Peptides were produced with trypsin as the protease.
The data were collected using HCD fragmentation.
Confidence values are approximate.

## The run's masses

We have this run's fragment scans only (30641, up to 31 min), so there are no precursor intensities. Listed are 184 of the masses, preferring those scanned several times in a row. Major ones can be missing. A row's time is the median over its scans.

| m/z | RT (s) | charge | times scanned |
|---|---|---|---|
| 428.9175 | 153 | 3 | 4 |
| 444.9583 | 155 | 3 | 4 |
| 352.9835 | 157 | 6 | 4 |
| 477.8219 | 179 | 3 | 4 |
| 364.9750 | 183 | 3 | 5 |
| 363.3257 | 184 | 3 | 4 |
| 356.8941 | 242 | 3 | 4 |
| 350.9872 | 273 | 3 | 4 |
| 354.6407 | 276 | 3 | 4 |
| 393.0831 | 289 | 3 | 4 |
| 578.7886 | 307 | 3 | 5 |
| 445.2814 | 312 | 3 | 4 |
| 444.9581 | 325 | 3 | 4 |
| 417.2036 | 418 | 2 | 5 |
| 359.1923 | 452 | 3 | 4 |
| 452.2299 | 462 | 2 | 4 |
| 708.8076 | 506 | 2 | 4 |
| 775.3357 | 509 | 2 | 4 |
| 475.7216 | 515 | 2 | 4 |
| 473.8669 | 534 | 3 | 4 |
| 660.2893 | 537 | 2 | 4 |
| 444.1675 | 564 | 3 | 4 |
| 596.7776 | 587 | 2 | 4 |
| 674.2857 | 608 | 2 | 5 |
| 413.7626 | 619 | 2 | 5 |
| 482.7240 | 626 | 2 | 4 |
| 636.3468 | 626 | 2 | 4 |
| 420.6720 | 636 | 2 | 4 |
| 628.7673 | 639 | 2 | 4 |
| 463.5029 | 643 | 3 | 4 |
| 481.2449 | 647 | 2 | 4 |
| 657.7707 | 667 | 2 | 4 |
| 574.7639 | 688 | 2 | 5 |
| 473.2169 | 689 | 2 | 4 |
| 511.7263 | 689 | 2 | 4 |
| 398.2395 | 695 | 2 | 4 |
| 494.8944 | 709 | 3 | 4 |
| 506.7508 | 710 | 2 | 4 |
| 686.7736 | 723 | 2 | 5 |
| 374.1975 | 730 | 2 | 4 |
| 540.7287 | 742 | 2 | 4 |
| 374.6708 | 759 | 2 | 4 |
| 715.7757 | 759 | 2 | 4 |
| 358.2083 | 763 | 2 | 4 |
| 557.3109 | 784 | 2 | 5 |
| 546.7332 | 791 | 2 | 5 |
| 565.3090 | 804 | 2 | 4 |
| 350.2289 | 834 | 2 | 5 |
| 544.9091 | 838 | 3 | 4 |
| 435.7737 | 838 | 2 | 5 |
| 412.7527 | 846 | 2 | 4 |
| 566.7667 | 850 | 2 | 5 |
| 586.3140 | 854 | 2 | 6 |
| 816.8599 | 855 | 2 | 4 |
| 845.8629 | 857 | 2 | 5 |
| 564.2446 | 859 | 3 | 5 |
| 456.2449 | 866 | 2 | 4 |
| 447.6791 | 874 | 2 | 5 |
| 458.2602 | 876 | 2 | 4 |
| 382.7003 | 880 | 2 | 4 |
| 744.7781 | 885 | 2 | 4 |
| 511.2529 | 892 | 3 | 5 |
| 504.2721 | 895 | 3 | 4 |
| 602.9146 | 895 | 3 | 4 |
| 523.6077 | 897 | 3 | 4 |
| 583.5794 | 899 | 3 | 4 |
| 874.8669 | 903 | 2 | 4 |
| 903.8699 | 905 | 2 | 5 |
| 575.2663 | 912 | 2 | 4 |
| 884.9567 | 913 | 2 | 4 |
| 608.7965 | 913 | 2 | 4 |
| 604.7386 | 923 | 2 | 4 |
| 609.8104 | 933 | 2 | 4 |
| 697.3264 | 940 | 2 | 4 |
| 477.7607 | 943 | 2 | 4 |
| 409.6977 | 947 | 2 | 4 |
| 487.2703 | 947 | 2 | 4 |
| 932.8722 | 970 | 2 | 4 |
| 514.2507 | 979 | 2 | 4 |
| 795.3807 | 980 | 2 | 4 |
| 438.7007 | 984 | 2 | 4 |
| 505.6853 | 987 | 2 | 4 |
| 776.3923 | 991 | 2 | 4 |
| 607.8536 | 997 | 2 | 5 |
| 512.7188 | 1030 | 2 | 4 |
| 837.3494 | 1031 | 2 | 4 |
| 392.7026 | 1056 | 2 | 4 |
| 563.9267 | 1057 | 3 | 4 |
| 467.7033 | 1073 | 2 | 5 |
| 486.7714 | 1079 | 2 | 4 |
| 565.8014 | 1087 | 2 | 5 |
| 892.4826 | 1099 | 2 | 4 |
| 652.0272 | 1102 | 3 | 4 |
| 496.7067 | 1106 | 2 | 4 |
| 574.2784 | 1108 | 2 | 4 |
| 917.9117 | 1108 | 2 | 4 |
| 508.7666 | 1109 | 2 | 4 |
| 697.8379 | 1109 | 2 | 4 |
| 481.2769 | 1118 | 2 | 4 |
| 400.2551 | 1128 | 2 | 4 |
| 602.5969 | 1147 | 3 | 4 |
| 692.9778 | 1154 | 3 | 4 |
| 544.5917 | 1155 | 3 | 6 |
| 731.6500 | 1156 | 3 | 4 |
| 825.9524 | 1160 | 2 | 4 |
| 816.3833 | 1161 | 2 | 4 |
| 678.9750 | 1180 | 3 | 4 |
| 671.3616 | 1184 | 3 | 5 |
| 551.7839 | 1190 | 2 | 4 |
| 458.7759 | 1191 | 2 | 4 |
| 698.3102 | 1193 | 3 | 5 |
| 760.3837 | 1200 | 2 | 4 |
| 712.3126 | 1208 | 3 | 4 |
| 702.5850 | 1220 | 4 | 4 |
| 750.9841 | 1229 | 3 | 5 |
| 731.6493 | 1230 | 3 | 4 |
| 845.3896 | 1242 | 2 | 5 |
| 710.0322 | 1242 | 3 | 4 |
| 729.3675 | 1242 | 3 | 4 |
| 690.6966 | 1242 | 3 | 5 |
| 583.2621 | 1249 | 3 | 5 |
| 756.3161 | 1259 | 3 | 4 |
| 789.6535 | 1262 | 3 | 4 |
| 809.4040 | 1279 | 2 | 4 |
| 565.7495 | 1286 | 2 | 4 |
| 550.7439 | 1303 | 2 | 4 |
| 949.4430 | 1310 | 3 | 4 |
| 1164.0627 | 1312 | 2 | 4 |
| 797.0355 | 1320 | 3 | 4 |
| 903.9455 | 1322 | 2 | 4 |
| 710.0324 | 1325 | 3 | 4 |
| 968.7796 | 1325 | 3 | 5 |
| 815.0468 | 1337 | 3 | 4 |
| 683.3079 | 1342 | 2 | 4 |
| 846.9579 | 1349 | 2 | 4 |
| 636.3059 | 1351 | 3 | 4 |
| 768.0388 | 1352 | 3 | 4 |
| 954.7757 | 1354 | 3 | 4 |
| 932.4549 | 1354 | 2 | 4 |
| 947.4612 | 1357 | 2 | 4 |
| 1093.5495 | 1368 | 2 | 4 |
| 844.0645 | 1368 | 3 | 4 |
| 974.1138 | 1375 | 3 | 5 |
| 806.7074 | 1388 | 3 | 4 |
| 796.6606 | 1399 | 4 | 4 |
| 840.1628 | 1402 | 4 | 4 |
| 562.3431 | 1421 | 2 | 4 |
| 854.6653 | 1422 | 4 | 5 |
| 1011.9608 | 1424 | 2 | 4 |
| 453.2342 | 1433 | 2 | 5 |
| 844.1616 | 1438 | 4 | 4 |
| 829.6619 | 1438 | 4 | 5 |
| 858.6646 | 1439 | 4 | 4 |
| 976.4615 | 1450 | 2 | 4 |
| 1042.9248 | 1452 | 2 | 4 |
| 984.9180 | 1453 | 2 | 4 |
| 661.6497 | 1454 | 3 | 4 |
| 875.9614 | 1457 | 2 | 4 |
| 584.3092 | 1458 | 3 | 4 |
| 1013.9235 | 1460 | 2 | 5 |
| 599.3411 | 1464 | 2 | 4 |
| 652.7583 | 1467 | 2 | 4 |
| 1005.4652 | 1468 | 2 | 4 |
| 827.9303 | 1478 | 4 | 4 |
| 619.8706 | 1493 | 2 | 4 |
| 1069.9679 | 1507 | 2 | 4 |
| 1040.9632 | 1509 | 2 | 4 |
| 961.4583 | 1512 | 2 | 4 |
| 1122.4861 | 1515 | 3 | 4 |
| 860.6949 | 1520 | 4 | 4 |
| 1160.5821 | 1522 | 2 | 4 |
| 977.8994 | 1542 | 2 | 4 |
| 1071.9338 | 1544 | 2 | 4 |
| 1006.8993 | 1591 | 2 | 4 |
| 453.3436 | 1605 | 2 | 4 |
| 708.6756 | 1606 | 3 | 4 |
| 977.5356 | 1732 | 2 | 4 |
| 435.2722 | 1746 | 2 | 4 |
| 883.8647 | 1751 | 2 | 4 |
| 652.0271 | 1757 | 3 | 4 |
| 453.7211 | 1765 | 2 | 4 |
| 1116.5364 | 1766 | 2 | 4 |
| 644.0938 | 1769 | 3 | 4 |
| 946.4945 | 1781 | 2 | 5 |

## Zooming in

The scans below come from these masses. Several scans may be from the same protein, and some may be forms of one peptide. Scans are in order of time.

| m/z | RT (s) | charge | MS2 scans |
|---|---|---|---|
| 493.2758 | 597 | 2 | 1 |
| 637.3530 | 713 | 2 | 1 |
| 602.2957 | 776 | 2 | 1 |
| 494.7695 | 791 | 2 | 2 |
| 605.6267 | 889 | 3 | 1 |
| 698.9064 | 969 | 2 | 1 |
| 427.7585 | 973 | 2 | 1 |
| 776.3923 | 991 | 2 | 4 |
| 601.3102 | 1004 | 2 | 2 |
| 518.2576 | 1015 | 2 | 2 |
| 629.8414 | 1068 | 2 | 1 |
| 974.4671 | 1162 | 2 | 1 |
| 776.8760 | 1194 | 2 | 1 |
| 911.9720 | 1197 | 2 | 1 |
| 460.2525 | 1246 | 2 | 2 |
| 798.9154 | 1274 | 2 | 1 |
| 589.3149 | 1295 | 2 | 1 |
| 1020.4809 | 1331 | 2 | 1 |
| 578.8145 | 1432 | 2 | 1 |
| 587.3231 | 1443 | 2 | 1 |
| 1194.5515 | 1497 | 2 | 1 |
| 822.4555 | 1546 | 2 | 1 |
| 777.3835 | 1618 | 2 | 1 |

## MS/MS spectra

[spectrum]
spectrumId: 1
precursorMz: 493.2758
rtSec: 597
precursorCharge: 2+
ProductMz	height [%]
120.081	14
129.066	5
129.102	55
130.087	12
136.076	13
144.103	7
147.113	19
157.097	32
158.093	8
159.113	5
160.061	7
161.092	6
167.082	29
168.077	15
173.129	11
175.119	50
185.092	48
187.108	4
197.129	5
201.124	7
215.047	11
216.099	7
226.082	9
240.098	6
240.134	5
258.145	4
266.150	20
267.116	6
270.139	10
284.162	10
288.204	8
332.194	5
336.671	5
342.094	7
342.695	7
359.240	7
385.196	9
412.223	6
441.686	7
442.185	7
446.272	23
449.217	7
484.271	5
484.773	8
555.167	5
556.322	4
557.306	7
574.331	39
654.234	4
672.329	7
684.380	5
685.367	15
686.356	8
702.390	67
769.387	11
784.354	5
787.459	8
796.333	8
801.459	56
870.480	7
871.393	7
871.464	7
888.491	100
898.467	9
Peak assignments: y1 = 175.12, y2 = 288.20, y3 = 359.24, y4 = 446.27, y5 = 574.33, y6 = 702.39, y7 = 801.46, y8 = 888.49, b2 = 185.09, b3 = 284.16, b4 = 412.22, y1-NH3 = 158.09, y5-H2O = 556.32, y5-NH3 = 557.31, y6-H2O = 684.38, y6-NH3 = 685.37, y6-H2O²⁺ = 342.70, y8-H2O = 870.48, y8-NH3 = 871.46, b2-H2O = 167.08, b3-H2O = 266.15, a2 = 157.10, precursor-H2O²⁺ = 484.27, int. SV-CO = 159.11, int. SV = 187.11, int. QS = 216.10
Best hit: PSVQQSAIR
Confidence: confident

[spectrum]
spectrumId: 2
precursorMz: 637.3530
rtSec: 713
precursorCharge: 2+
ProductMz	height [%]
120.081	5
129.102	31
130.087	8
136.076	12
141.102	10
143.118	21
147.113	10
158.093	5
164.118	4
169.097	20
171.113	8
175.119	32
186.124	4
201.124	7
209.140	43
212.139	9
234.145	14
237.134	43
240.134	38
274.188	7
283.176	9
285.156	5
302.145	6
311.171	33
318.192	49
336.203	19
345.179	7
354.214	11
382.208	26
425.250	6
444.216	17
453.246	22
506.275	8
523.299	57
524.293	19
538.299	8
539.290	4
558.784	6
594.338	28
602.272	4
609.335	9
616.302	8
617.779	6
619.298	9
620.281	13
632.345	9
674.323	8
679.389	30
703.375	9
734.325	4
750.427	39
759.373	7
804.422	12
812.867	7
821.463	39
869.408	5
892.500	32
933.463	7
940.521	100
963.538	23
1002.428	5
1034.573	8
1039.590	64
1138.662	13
Peak assignments: y1 = 147.11, y9 = 1034.57, b2 = 169.10, b3 = 240.13, b4 = 311.17, b5 = 382.21, y1-H2O = 129.10, y1-NH3 = 130.09, a2 = 141.10, a3 = 212.14, a4 = 283.18, a5 = 354.21, immonium F = 120.08
Best hit: APAAARELAEFK
Confidence: tentative
Next best: LGYFLALTGYR, doubtful
The fragments do not clearly separate these candidates.

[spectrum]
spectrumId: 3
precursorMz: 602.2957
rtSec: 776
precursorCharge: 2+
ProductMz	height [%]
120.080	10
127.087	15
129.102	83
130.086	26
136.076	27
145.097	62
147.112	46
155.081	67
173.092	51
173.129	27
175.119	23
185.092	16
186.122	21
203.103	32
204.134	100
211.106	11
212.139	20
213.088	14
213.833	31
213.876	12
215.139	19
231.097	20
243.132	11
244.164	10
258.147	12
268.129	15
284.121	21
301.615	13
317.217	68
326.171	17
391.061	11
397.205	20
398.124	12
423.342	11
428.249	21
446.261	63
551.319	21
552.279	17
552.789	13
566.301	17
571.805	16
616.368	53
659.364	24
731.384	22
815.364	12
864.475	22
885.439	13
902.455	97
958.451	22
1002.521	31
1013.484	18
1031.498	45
Peak assignments: y1 = 147.11, y2 = 204.13, y3 = 317.22, y4 = 446.26, y6 = 616.37, y7 = 731.38, y9 = 902.46, y10 = 1031.50, b2 = 173.09, y1-H2O = 129.10, y1-NH3 = 130.09, y2-H2O = 186.12, y4-H2O = 428.25, y9-NH3 = 885.44, y10-H2O = 1013.48, b2-H2O = 155.08, b3-H2O = 284.12, a2 = 145.10, int. TE-CO = 203.10, int. TE-H2O = 213.09, int. IE-CO = 215.14, int. TE = 231.10, int. IE = 243.13
Best hit: ATEGNDGIELGK
Confidence: confident

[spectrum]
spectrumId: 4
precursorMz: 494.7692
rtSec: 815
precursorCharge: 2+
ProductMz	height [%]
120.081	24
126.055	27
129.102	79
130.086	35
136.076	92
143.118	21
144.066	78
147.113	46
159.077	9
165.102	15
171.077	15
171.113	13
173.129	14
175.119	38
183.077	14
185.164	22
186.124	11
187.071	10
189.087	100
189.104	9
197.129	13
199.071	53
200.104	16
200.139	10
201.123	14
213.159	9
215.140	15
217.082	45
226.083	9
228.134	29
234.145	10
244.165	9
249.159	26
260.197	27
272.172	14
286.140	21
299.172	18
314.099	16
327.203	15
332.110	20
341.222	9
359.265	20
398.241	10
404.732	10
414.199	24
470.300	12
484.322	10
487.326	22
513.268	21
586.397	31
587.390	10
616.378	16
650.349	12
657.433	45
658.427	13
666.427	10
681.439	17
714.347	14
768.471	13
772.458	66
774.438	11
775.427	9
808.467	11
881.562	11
Peak assignments: y1 = 147.11, y2 = 260.20, y3 = 359.27, y4 = 487.33, y4²⁺ = 244.17, y5 = 586.40, y6 = 657.43, y7 = 772.46, b2 = 217.08, b3 = 332.11, y1-H2O = 129.10, y1-NH3 = 130.09, y4-NH3 = 470.30, b2-H2O = 199.07, b3-H2O = 314.10, a2 = 189.09, int. DAV = 286.14, int. AVQ = 299.17, int. VQV = 327.20, int. AVQV = 398.24, int. DAVQ = 414.20
Best hit: DTDAVQVIK
Confidence: confident

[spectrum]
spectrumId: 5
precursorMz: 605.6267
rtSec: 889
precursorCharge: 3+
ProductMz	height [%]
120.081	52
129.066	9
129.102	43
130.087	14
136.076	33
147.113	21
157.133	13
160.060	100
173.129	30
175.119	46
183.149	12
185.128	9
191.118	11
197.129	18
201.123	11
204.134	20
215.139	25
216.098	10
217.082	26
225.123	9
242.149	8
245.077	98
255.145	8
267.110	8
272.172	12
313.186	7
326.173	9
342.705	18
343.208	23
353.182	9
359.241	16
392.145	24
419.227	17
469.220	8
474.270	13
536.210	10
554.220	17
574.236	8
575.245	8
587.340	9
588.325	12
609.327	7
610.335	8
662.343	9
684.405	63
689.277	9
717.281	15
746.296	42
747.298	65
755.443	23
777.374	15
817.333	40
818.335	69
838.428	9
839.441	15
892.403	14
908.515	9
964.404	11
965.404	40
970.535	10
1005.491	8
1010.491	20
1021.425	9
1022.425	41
Peak assignments: y1 = 175.12, y3 = 359.24, y4 = 474.27, y6 = 684.41, y6²⁺ = 342.71, y7 = 755.44, y9 = 970.54, b2 = 267.11, b5 = 554.22, b6 = 717.28, b5-H2O = 536.21, immonium Y = 136.08
Best hit: EHSAEYQSQAPIDLAR
Confidence: confident

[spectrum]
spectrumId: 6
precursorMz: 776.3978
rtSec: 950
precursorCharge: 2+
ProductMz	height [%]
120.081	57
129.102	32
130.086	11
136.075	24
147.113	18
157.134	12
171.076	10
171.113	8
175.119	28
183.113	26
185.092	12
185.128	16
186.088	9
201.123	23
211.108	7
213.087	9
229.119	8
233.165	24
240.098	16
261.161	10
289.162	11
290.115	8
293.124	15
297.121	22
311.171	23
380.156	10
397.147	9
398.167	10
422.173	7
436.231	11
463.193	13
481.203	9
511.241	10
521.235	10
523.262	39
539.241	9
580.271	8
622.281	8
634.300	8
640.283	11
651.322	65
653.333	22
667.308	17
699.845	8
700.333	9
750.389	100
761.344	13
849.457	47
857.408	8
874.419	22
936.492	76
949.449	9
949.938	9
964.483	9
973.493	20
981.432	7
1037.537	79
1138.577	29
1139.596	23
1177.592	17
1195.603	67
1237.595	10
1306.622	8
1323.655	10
Peak assignments: y1 = 147.11, y6 = 761.34, y7 = 874.42, y8 = 973.49, y10 = 1237.60, b2 = 185.13, y1-H2O = 129.10, y1-NH3 = 130.09, y7-NH3 = 857.41, a2 = 157.13, immonium Y = 136.08
Best hit: LAETYVLDEQNQK isolated at M+1
Confidence: leaning

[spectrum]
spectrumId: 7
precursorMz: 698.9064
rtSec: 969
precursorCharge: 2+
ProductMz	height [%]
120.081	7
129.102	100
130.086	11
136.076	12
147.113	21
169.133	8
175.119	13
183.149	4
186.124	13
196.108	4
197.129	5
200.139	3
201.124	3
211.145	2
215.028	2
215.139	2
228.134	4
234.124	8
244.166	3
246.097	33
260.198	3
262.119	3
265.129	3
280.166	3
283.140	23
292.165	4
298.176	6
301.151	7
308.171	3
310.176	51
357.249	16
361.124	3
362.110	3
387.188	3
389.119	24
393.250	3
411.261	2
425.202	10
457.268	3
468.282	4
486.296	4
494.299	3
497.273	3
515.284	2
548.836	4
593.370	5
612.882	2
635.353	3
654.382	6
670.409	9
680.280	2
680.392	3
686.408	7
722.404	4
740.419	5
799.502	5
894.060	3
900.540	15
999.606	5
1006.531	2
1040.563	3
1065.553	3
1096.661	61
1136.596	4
Peak assignments: y1 = 147.11, y2 = 260.20, y3 = 357.25, y4 = 486.30, y6 = 686.41, y7 = 799.50, y8 = 900.54, y9 = 999.61, y10 = 1096.66, y10²⁺ = 548.84, y11²⁺ = 612.88, b3 = 301.15, b5 = 497.27, b10 = 1040.56, y1-H2O = 129.10, y1-NH3 = 130.09, y4-H2O = 468.28, b3-H2O = 283.14, int. PVT-H2O = 280.17, int. PVT = 298.18, int. PVTI = 411.26
Best hit: DGKPVTITVEPIK
Confidence: confident

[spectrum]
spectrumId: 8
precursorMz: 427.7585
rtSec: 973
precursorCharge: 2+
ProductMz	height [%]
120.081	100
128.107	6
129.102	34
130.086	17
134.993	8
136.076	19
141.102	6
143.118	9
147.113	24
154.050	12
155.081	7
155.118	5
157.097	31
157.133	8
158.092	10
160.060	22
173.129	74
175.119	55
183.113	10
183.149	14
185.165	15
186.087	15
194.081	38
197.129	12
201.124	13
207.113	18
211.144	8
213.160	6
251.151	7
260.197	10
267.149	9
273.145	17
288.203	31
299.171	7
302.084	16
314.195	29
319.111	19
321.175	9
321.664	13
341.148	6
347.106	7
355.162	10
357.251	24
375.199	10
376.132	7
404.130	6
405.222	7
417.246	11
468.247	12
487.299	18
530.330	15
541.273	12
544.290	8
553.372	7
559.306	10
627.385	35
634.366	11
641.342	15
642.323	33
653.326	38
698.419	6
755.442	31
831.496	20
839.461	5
Peak assignments: y1 = 175.12, y2 = 288.20, y3 = 417.25, y4 = 530.33, y5 = 627.39, y5²⁺ = 314.20, y6 = 698.42, y7 = 755.44, b2 = 157.10, y1-NH3 = 158.09, a2 = 129.10
Best hit: VGAPLELR
Confidence: confident

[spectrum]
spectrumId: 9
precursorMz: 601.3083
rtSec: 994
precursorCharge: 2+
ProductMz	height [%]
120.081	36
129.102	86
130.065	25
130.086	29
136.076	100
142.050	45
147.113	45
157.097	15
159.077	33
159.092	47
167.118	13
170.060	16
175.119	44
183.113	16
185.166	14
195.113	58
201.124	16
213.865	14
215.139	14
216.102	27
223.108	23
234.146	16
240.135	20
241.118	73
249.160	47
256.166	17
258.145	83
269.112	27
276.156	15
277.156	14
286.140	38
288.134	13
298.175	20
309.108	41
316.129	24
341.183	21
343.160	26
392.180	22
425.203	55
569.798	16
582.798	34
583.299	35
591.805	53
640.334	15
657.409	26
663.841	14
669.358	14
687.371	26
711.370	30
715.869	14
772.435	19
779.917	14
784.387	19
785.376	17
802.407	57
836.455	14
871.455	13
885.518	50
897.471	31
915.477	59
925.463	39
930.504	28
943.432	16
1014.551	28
Peak assignments: y1 = 147.11, y2 = 234.15, y6 = 640.33, y7 = 711.37, y9 = 925.46, b2 = 277.16, b3 = 392.18, y1-H2O = 129.10, y1-NH3 = 130.09, a2 = 249.16, immonium Y = 136.08
Best hit: LYDVASYGVSK
Confidence: confident

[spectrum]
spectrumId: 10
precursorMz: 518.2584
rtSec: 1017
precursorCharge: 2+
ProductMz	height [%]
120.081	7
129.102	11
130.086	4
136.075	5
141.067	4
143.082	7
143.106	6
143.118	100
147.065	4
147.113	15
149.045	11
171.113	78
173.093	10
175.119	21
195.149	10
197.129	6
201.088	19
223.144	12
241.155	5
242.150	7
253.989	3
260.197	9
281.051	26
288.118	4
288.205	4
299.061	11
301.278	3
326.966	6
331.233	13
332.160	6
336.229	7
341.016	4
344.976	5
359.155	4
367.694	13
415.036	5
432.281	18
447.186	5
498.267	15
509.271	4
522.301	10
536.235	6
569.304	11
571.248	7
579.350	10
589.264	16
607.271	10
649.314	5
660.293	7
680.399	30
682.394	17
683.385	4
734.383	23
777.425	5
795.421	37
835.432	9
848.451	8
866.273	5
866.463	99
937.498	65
Peak assignments: y1 = 175.12, y2 = 288.21, y4 = 522.30, y6 = 734.38, y6²⁺ = 367.69, y7 = 835.43, b2 = 201.09, a2 = 173.09, immonium F = 120.08
Best hit: AETPDFSIR
Confidence: fairly confident

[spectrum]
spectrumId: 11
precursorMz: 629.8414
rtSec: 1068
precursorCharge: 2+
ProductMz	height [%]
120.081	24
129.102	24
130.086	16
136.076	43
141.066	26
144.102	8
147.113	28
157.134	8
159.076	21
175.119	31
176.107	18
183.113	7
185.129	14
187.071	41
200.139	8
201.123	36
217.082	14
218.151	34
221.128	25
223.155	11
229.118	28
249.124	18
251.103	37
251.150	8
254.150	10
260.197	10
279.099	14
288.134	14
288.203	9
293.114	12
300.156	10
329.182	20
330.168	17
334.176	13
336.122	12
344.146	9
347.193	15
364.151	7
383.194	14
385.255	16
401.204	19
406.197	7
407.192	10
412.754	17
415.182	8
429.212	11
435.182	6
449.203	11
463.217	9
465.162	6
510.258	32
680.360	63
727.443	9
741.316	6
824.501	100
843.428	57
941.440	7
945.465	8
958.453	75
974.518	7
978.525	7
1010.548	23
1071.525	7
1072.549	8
Peak assignments: y1 = 175.12, y2 = 288.20, y3 = 385.26, y7 = 727.44, y8 = 824.50, y8²⁺ = 412.75, b2 = 249.12, b3-H2O = 288.13, a2 = 221.13, immonium F = 120.08
Best hit: FTGEPGSVVPLR
Confidence: confident
Probably mixed in: ADIDYGLYEAK (2+, m/z 629.31): y1 = 147.11, b2 = 187.07, y2 = 218.15, b3 = 300.16, y3 = 347.19, b4 = 415.18, y4 = 510.26, y6 = 680.36, y7 = 843.43, y8 = 958.45

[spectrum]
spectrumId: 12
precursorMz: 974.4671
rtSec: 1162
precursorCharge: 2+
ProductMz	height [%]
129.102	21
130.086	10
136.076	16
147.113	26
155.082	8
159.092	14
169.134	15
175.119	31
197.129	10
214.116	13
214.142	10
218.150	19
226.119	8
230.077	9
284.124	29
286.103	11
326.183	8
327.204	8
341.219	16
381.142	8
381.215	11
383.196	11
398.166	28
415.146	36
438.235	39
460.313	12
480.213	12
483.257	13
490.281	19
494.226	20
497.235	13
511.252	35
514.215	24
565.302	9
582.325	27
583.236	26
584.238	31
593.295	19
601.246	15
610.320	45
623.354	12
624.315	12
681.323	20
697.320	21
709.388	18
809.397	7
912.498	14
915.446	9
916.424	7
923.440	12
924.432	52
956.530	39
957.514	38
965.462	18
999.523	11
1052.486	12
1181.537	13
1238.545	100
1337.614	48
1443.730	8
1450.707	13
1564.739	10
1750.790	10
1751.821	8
Peak assignments: y1 = 147.11, y2 = 218.15, y3 = 381.22, y4 = 438.24, y5 = 624.32, y7 = 809.40, y8 = 923.44, y9 = 1052.49, y10 = 1181.54, y11 = 1238.55, y12 = 1337.61, y13 = 1450.71, y14 = 1564.74, y16 = 1750.79, y17²⁺ = 924.43, b2 = 197.13, b4 = 383.20, b5 = 497.24, b6 = 610.32, b7 = 709.39, y1-H2O = 129.10, y1-NH3 = 130.09, b5-NH3 = 480.21, b6-NH3 = 593.30, a2 = 169.13, a6 = 582.33, precursor-NH3²⁺ = 965.46, int. PG = 155.08, int. PGE = 284.12, int. NLV = 327.20, int. PGEN = 398.17, int. PGENL = 511.25, immonium Y = 136.08, immonium W = 159.09
Best hit: VPGENLVGEENQGWGYAK isolated at M+1
Confidence: confident

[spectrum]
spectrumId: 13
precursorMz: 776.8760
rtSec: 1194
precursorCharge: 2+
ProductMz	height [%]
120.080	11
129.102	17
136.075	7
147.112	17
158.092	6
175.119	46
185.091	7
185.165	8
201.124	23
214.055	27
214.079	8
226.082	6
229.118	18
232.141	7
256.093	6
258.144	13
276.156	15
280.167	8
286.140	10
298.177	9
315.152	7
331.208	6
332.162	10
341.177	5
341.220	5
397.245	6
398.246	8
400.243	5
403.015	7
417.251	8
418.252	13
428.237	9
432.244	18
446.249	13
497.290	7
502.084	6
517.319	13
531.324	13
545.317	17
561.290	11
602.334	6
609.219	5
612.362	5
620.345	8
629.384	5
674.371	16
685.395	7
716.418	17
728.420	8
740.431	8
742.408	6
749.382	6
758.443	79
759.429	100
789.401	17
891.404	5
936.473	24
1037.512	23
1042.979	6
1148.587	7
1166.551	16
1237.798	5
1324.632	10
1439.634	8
Peak assignments: y1 = 147.11, y2 = 276.16, y4 = 432.24, y5 = 561.29, y6 = 674.37, y7 = 789.40, y8 = 936.47, y9 = 1037.51, y10 = 1166.55, y12 = 1324.63, y13 = 1439.63, b2 = 229.12, b3 = 286.14, y1-H2O = 129.10, a2 = 201.12, a3 = 258.14, immonium F = 120.08
Best hit: LDGTETFDIEGVEK
Confidence: confident

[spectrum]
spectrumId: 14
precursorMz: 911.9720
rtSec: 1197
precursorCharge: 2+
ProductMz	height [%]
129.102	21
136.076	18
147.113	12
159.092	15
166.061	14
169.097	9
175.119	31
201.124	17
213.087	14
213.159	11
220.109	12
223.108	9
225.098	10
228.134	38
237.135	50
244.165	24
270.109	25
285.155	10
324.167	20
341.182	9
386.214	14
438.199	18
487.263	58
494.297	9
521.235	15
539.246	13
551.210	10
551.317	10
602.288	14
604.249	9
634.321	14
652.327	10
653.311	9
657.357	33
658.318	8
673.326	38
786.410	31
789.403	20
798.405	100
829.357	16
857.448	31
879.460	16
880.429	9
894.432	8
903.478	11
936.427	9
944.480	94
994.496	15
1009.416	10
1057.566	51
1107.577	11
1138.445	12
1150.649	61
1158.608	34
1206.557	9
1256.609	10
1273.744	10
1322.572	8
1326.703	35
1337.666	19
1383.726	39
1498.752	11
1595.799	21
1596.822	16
Peak assignments: y1 = 175.12, y4 = 386.21, y5 = 487.26, y6 = 602.29, y7 = 673.33, y8 = 786.41, y9 = 857.45, y10 = 944.48, y11 = 1057.57, y12 = 1158.61, y14 = 1326.70, y15 = 1383.73, y16 = 1498.75, y17 = 1595.80, y17²⁺ = 798.41, b2 = 228.13, b9 = 879.46, y17-H2O²⁺ = 789.40, int. PA = 169.10, int. LS = 201.12, int. PD = 213.09, int. PDG = 270.11, int. PDGPA = 438.20, int. PDGPAT = 539.25
Best hit: INPDGPATLSAIADTGPGR
Confidence: confident

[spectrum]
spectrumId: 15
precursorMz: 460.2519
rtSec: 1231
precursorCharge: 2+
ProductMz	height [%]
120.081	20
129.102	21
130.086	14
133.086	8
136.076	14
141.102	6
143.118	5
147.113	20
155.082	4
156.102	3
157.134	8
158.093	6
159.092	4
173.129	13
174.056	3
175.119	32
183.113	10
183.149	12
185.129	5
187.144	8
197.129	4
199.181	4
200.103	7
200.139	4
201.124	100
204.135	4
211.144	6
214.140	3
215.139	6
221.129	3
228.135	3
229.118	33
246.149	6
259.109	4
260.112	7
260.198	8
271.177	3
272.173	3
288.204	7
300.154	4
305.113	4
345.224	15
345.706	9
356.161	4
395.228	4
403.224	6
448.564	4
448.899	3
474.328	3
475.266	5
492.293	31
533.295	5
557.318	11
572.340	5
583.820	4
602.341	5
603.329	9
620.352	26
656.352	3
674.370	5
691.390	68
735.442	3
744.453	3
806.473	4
Peak assignments: y1 = 175.12, y2 = 288.20, y3 = 345.22, y4 = 492.29, y5 = 620.35, y6 = 691.39, b2 = 229.12, b3 = 300.15, y1-NH3 = 158.09, y2-NH3 = 271.18, y4-NH3 = 475.27, y5-NH3 = 603.33, a2 = 201.12, int. LA-CO = 157.13, int. LA = 185.13, int. AQ = 200.10, immonium F = 120.08
Best hit: DLAQFGIR
Confidence: confident

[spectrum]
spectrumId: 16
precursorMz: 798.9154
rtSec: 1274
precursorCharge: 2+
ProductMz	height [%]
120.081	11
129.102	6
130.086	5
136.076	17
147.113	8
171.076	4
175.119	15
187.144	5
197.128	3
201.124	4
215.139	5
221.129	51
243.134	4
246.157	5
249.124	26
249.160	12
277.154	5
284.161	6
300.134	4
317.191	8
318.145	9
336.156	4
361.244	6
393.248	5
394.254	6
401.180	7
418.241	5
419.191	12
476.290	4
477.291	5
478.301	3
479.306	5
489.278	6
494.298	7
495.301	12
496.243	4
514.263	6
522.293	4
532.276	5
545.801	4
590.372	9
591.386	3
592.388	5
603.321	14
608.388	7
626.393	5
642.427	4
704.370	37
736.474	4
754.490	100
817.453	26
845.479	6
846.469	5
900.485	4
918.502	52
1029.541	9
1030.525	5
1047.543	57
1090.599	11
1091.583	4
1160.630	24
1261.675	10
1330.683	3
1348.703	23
Peak assignments: y1 = 175.12, y2 = 246.16, y3 = 317.19, y4 = 418.24, y5 = 489.28, y6 = 603.32, y7 = 704.37, y8 = 817.45, y9 = 918.50, y10 = 1047.54, y11 = 1160.63, y12 = 1261.68, y13 = 1348.70, b2 = 249.12, b3 = 336.16, y9-H2O = 900.49, y10-H2O = 1029.54, y10-NH3 = 1030.53, b3-H2O = 318.15, b4-H2O = 419.19, b5-H2O = 532.28, a2 = 221.13, int. TL-CO = 187.14, int. TL-H2O = 197.13, int. TL = 215.14, int. LE = 243.13, immonium F = 120.08
Best hit: TFSTLETLTNATAAR
Confidence: confident

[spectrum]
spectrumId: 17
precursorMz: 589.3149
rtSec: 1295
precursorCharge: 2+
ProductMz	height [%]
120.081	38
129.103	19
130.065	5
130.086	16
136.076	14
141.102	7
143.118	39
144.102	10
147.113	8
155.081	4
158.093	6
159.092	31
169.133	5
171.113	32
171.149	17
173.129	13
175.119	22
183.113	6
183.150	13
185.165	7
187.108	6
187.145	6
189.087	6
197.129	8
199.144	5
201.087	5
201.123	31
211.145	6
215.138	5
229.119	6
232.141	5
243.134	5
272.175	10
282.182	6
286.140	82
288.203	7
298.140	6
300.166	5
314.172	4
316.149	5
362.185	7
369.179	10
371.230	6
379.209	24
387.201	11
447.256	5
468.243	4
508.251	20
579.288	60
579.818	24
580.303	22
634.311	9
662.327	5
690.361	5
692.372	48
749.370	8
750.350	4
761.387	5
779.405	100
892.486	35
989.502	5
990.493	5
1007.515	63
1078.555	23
Peak assignments: y1 = 175.12, y2 = 232.14, y3 = 379.21, y4 = 508.25, y5 = 579.29, y6 = 692.37, y7 = 779.41, y8 = 892.49, y9 = 1007.52, y10 = 1078.56, b2 = 171.11, b3 = 286.14, y1-NH3 = 158.09, y3-NH3 = 362.19, y7-H2O = 761.39, y9-H2O = 989.50, y9-NH3 = 990.49, b5-H2O = 468.24, a2 = 143.12, precursor-H2O²⁺ = 580.30, int. LS-CO = 173.13, int. LS-H2O = 183.11, int. AE = 201.09, int. LS = 201.12, int. DL = 229.12, int. DLS-H2O = 298.14, int. LAE = 314.17, int. DLS = 316.15, immonium F = 120.08
Best hit: VADLSLAEFGR
Confidence: confident

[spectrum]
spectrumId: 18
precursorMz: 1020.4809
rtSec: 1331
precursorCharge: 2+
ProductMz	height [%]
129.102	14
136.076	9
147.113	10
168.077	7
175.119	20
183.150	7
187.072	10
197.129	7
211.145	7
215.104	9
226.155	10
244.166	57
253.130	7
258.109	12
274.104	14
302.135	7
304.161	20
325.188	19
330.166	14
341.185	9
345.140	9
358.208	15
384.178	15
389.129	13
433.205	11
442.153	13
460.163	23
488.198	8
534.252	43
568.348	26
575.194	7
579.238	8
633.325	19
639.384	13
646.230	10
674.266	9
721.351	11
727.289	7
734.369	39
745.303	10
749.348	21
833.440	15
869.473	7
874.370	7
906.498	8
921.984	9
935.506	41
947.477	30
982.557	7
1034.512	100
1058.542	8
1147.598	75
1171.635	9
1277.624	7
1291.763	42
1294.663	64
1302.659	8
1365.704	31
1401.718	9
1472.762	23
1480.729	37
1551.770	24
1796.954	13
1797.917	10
Peak assignments: y1 = 175.12, y2 = 304.16, y3 = 433.21, y4 = 534.25, y5 = 633.33, y6 = 734.37, y7 = 833.44, y8 = 947.48, y9 = 1034.51, y10 = 1147.60, y11 = 1294.66, y12 = 1365.70, y13 = 1480.73, y14 = 1551.77, b2 = 215.10, b3 = 302.14, b5 = 488.20, b7 = 674.27, b8 = 745.30, b8-H2O = 727.29, b9-H2O = 874.37, int. GE = 187.07, int. GEA = 258.11, int. SGE = 274.10, int. VTE = 330.17, int. SGEA = 345.14, int. DSGE = 389.13
Best hit: VDSGEADAFLSNVTVTEER isolated at M+1
Confidence: confident

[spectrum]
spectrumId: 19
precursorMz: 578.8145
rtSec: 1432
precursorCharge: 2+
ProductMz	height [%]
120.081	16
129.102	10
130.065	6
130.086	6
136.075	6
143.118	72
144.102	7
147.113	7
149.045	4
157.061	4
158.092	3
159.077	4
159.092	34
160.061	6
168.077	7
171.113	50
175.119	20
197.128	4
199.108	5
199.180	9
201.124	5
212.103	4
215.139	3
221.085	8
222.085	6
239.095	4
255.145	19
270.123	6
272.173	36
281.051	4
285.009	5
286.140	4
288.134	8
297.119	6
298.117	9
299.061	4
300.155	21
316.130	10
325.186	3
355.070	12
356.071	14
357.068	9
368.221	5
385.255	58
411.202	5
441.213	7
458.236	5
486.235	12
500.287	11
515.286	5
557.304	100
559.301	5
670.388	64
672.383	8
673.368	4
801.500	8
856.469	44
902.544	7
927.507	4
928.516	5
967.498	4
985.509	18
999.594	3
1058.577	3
Peak assignments: y1 = 175.12, y2 = 272.17, y3 = 385.26, y8 = 928.52, y1-NH3 = 158.09, y2-NH3 = 255.15, a2 = 201.12
Best hit: IDDDTVILPR
Confidence: fairly confident

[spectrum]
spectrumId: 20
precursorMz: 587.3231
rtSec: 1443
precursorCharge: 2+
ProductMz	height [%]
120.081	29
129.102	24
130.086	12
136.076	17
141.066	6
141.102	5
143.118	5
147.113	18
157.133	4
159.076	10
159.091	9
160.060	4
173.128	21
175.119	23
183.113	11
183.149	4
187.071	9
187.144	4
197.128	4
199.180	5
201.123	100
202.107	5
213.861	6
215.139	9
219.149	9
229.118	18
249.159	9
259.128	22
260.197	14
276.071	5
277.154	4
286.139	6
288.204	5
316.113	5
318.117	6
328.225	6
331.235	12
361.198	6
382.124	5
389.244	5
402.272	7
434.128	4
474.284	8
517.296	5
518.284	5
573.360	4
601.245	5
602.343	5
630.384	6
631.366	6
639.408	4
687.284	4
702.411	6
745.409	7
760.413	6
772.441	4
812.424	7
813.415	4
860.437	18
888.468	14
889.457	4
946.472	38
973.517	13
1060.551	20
Peak assignments: y1 = 147.11, y2 = 260.20, y3 = 331.24, y4 = 402.27, y5 = 517.30, y6 = 630.38, y7 = 745.41, y8 = 860.44, y9 = 973.52, y10 = 1060.55, b2 = 201.12, y1-H2O = 129.10, y1-NH3 = 130.09, b2-H2O = 183.11, a2 = 173.13
Best hit: ISLDDLDAALK
Confidence: confident

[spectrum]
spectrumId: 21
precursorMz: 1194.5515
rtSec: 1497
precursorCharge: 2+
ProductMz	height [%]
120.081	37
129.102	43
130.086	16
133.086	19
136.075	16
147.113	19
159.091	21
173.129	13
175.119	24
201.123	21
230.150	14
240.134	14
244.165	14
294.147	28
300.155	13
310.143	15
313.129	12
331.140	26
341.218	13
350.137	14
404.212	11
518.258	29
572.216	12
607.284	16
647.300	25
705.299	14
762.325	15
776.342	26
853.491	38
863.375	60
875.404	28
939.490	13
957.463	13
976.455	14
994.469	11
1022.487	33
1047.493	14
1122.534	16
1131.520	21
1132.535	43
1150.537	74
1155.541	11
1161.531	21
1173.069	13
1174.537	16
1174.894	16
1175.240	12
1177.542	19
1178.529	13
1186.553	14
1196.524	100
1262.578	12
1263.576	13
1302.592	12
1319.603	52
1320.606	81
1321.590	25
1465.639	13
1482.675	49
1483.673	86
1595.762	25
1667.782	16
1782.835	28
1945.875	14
Peak assignments: y1 = 147.11, y4 = 404.21, y5 = 518.26, y6 = 647.30, y7 = 776.34, y8 = 863.38, y9 = 976.46, y10 = 1047.49, y11 = 1161.53, y12 = 1262.58, y13 = 1319.60, y14 = 1482.68, y15 = 1595.76, b3 = 331.14, b5 = 607.28, y1-H2O = 129.10, y1-NH3 = 130.09, y13-NH3 = 1302.59, y14-NH3 = 1465.64, b3-H2O = 313.13, int. DAL = 300.16, immonium Y = 136.08, immonium W = 159.09, y12 iso1 = 1263.58, y13 iso1 = 1320.61, y14 iso1 = 1483.67
Best hit: WGSLYDALYGTNAISEENGAEK
Confidence: confident

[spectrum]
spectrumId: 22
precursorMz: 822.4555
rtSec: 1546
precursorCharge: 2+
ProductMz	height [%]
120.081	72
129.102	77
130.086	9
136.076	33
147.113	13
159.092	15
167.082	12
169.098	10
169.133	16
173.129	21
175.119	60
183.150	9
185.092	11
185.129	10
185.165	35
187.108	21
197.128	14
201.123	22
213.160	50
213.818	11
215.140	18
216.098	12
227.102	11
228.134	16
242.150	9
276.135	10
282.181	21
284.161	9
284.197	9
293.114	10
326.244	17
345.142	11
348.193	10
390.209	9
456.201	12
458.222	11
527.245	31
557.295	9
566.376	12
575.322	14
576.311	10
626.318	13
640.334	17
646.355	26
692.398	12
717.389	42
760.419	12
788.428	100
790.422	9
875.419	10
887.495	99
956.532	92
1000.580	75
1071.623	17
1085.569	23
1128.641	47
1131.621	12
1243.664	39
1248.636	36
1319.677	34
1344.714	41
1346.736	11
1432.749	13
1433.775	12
Peak assignments: y1 = 175.12, y5 = 575.32, y6 = 646.36, y7 = 717.39, y8 = 788.43, y9 = 887.50, y10 = 1000.58, y11 = 1071.62, y12 = 1128.64, y13 = 1243.66, y14 = 1344.71, b2 = 187.11, b2-H2O = 169.10, b3-H2O = 282.18, b7-H2O = 626.32, int. SI-CO = 173.13, int. AL = 185.13, int. LV-CO = 185.17, int. IT-H2O = 197.13, int. SI = 201.12, int. LV = 213.16, int. IT = 215.14, int. GAL = 242.15, int. ALV = 284.20, int. TDGA = 345.14
Best hit: VSITDGALVAAATLADR
Confidence: confident

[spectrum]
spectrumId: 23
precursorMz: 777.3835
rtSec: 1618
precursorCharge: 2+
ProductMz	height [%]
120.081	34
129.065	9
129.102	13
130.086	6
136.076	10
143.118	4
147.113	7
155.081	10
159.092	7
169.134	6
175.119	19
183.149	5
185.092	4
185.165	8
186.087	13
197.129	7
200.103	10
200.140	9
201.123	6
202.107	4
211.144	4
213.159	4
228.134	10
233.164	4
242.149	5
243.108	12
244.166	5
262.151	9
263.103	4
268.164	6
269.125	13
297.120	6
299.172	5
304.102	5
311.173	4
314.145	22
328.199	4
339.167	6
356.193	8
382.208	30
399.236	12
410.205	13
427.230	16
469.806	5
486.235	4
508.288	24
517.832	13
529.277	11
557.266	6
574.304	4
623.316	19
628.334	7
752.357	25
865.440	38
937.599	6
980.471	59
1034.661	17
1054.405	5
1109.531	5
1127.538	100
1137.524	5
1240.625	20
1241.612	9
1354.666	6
Peak assignments: y1 = 175.12, y2 = 262.15, y4 = 508.29, y5 = 623.32, y6 = 752.36, y7 = 865.44, y8 = 980.47, y9 = 1127.54, y10 = 1240.63, y11 = 1354.67, b2 = 129.07, b3 = 200.10, b4 = 314.15, b5 = 427.23, b6 = 574.30, y9-H2O = 1109.53, b4-NH3 = 297.12, b5-NH3 = 410.21, b6-NH3 = 557.27, a5 = 399.24, int. AN = 186.09, int. NL-CO = 200.14, int. NL = 228.13, int. GAN = 243.11, int. FD = 263.10, int. ANL = 299.17, int. GANL = 356.19, immonium F = 120.08
Best hit: AGANLFDLEDFVSR
Confidence: confident

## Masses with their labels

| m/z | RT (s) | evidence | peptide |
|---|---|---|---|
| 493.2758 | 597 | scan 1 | PSVQQSAIR |
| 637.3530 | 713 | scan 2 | APAAARELAEFK (only a guess) |
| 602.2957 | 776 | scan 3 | ATEGNDGIELGK |
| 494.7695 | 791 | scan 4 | DTDAVQVIK |
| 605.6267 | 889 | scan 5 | EHSAEYQSQAPIDLAR |
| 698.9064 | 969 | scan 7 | DGKPVTITVEPIK |
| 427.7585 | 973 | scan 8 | VGAPLELR |
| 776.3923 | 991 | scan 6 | LAETYVLDEQNQK isolated at M+1 (uncertain) |
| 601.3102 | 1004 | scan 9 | LYDVASYGVSK |
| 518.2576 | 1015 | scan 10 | AETPDFSIR |
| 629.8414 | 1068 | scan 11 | FTGEPGSVVPLR |
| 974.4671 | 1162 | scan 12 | VPGENLVGEENQGWGYAK isolated at M+1 |
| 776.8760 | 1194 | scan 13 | LDGTETFDIEGVEK |
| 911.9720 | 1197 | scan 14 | INPDGPATLSAIADTGPGR |
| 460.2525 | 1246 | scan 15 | DLAQFGIR |
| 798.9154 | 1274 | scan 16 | TFSTLETLTNATAAR |
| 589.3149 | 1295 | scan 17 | VADLSLAEFGR |
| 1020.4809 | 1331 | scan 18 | VDSGEADAFLSNVTVTEER isolated at M+1 |
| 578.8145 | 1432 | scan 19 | IDDDTVILPR |
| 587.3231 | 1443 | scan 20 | ISLDDLDAALK |
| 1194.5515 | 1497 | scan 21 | WGSLYDALYGTNAISEENGAEK |
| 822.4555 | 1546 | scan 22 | VSITDGALVAAATLADR |
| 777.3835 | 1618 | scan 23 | AGANLFDLEDFVSR |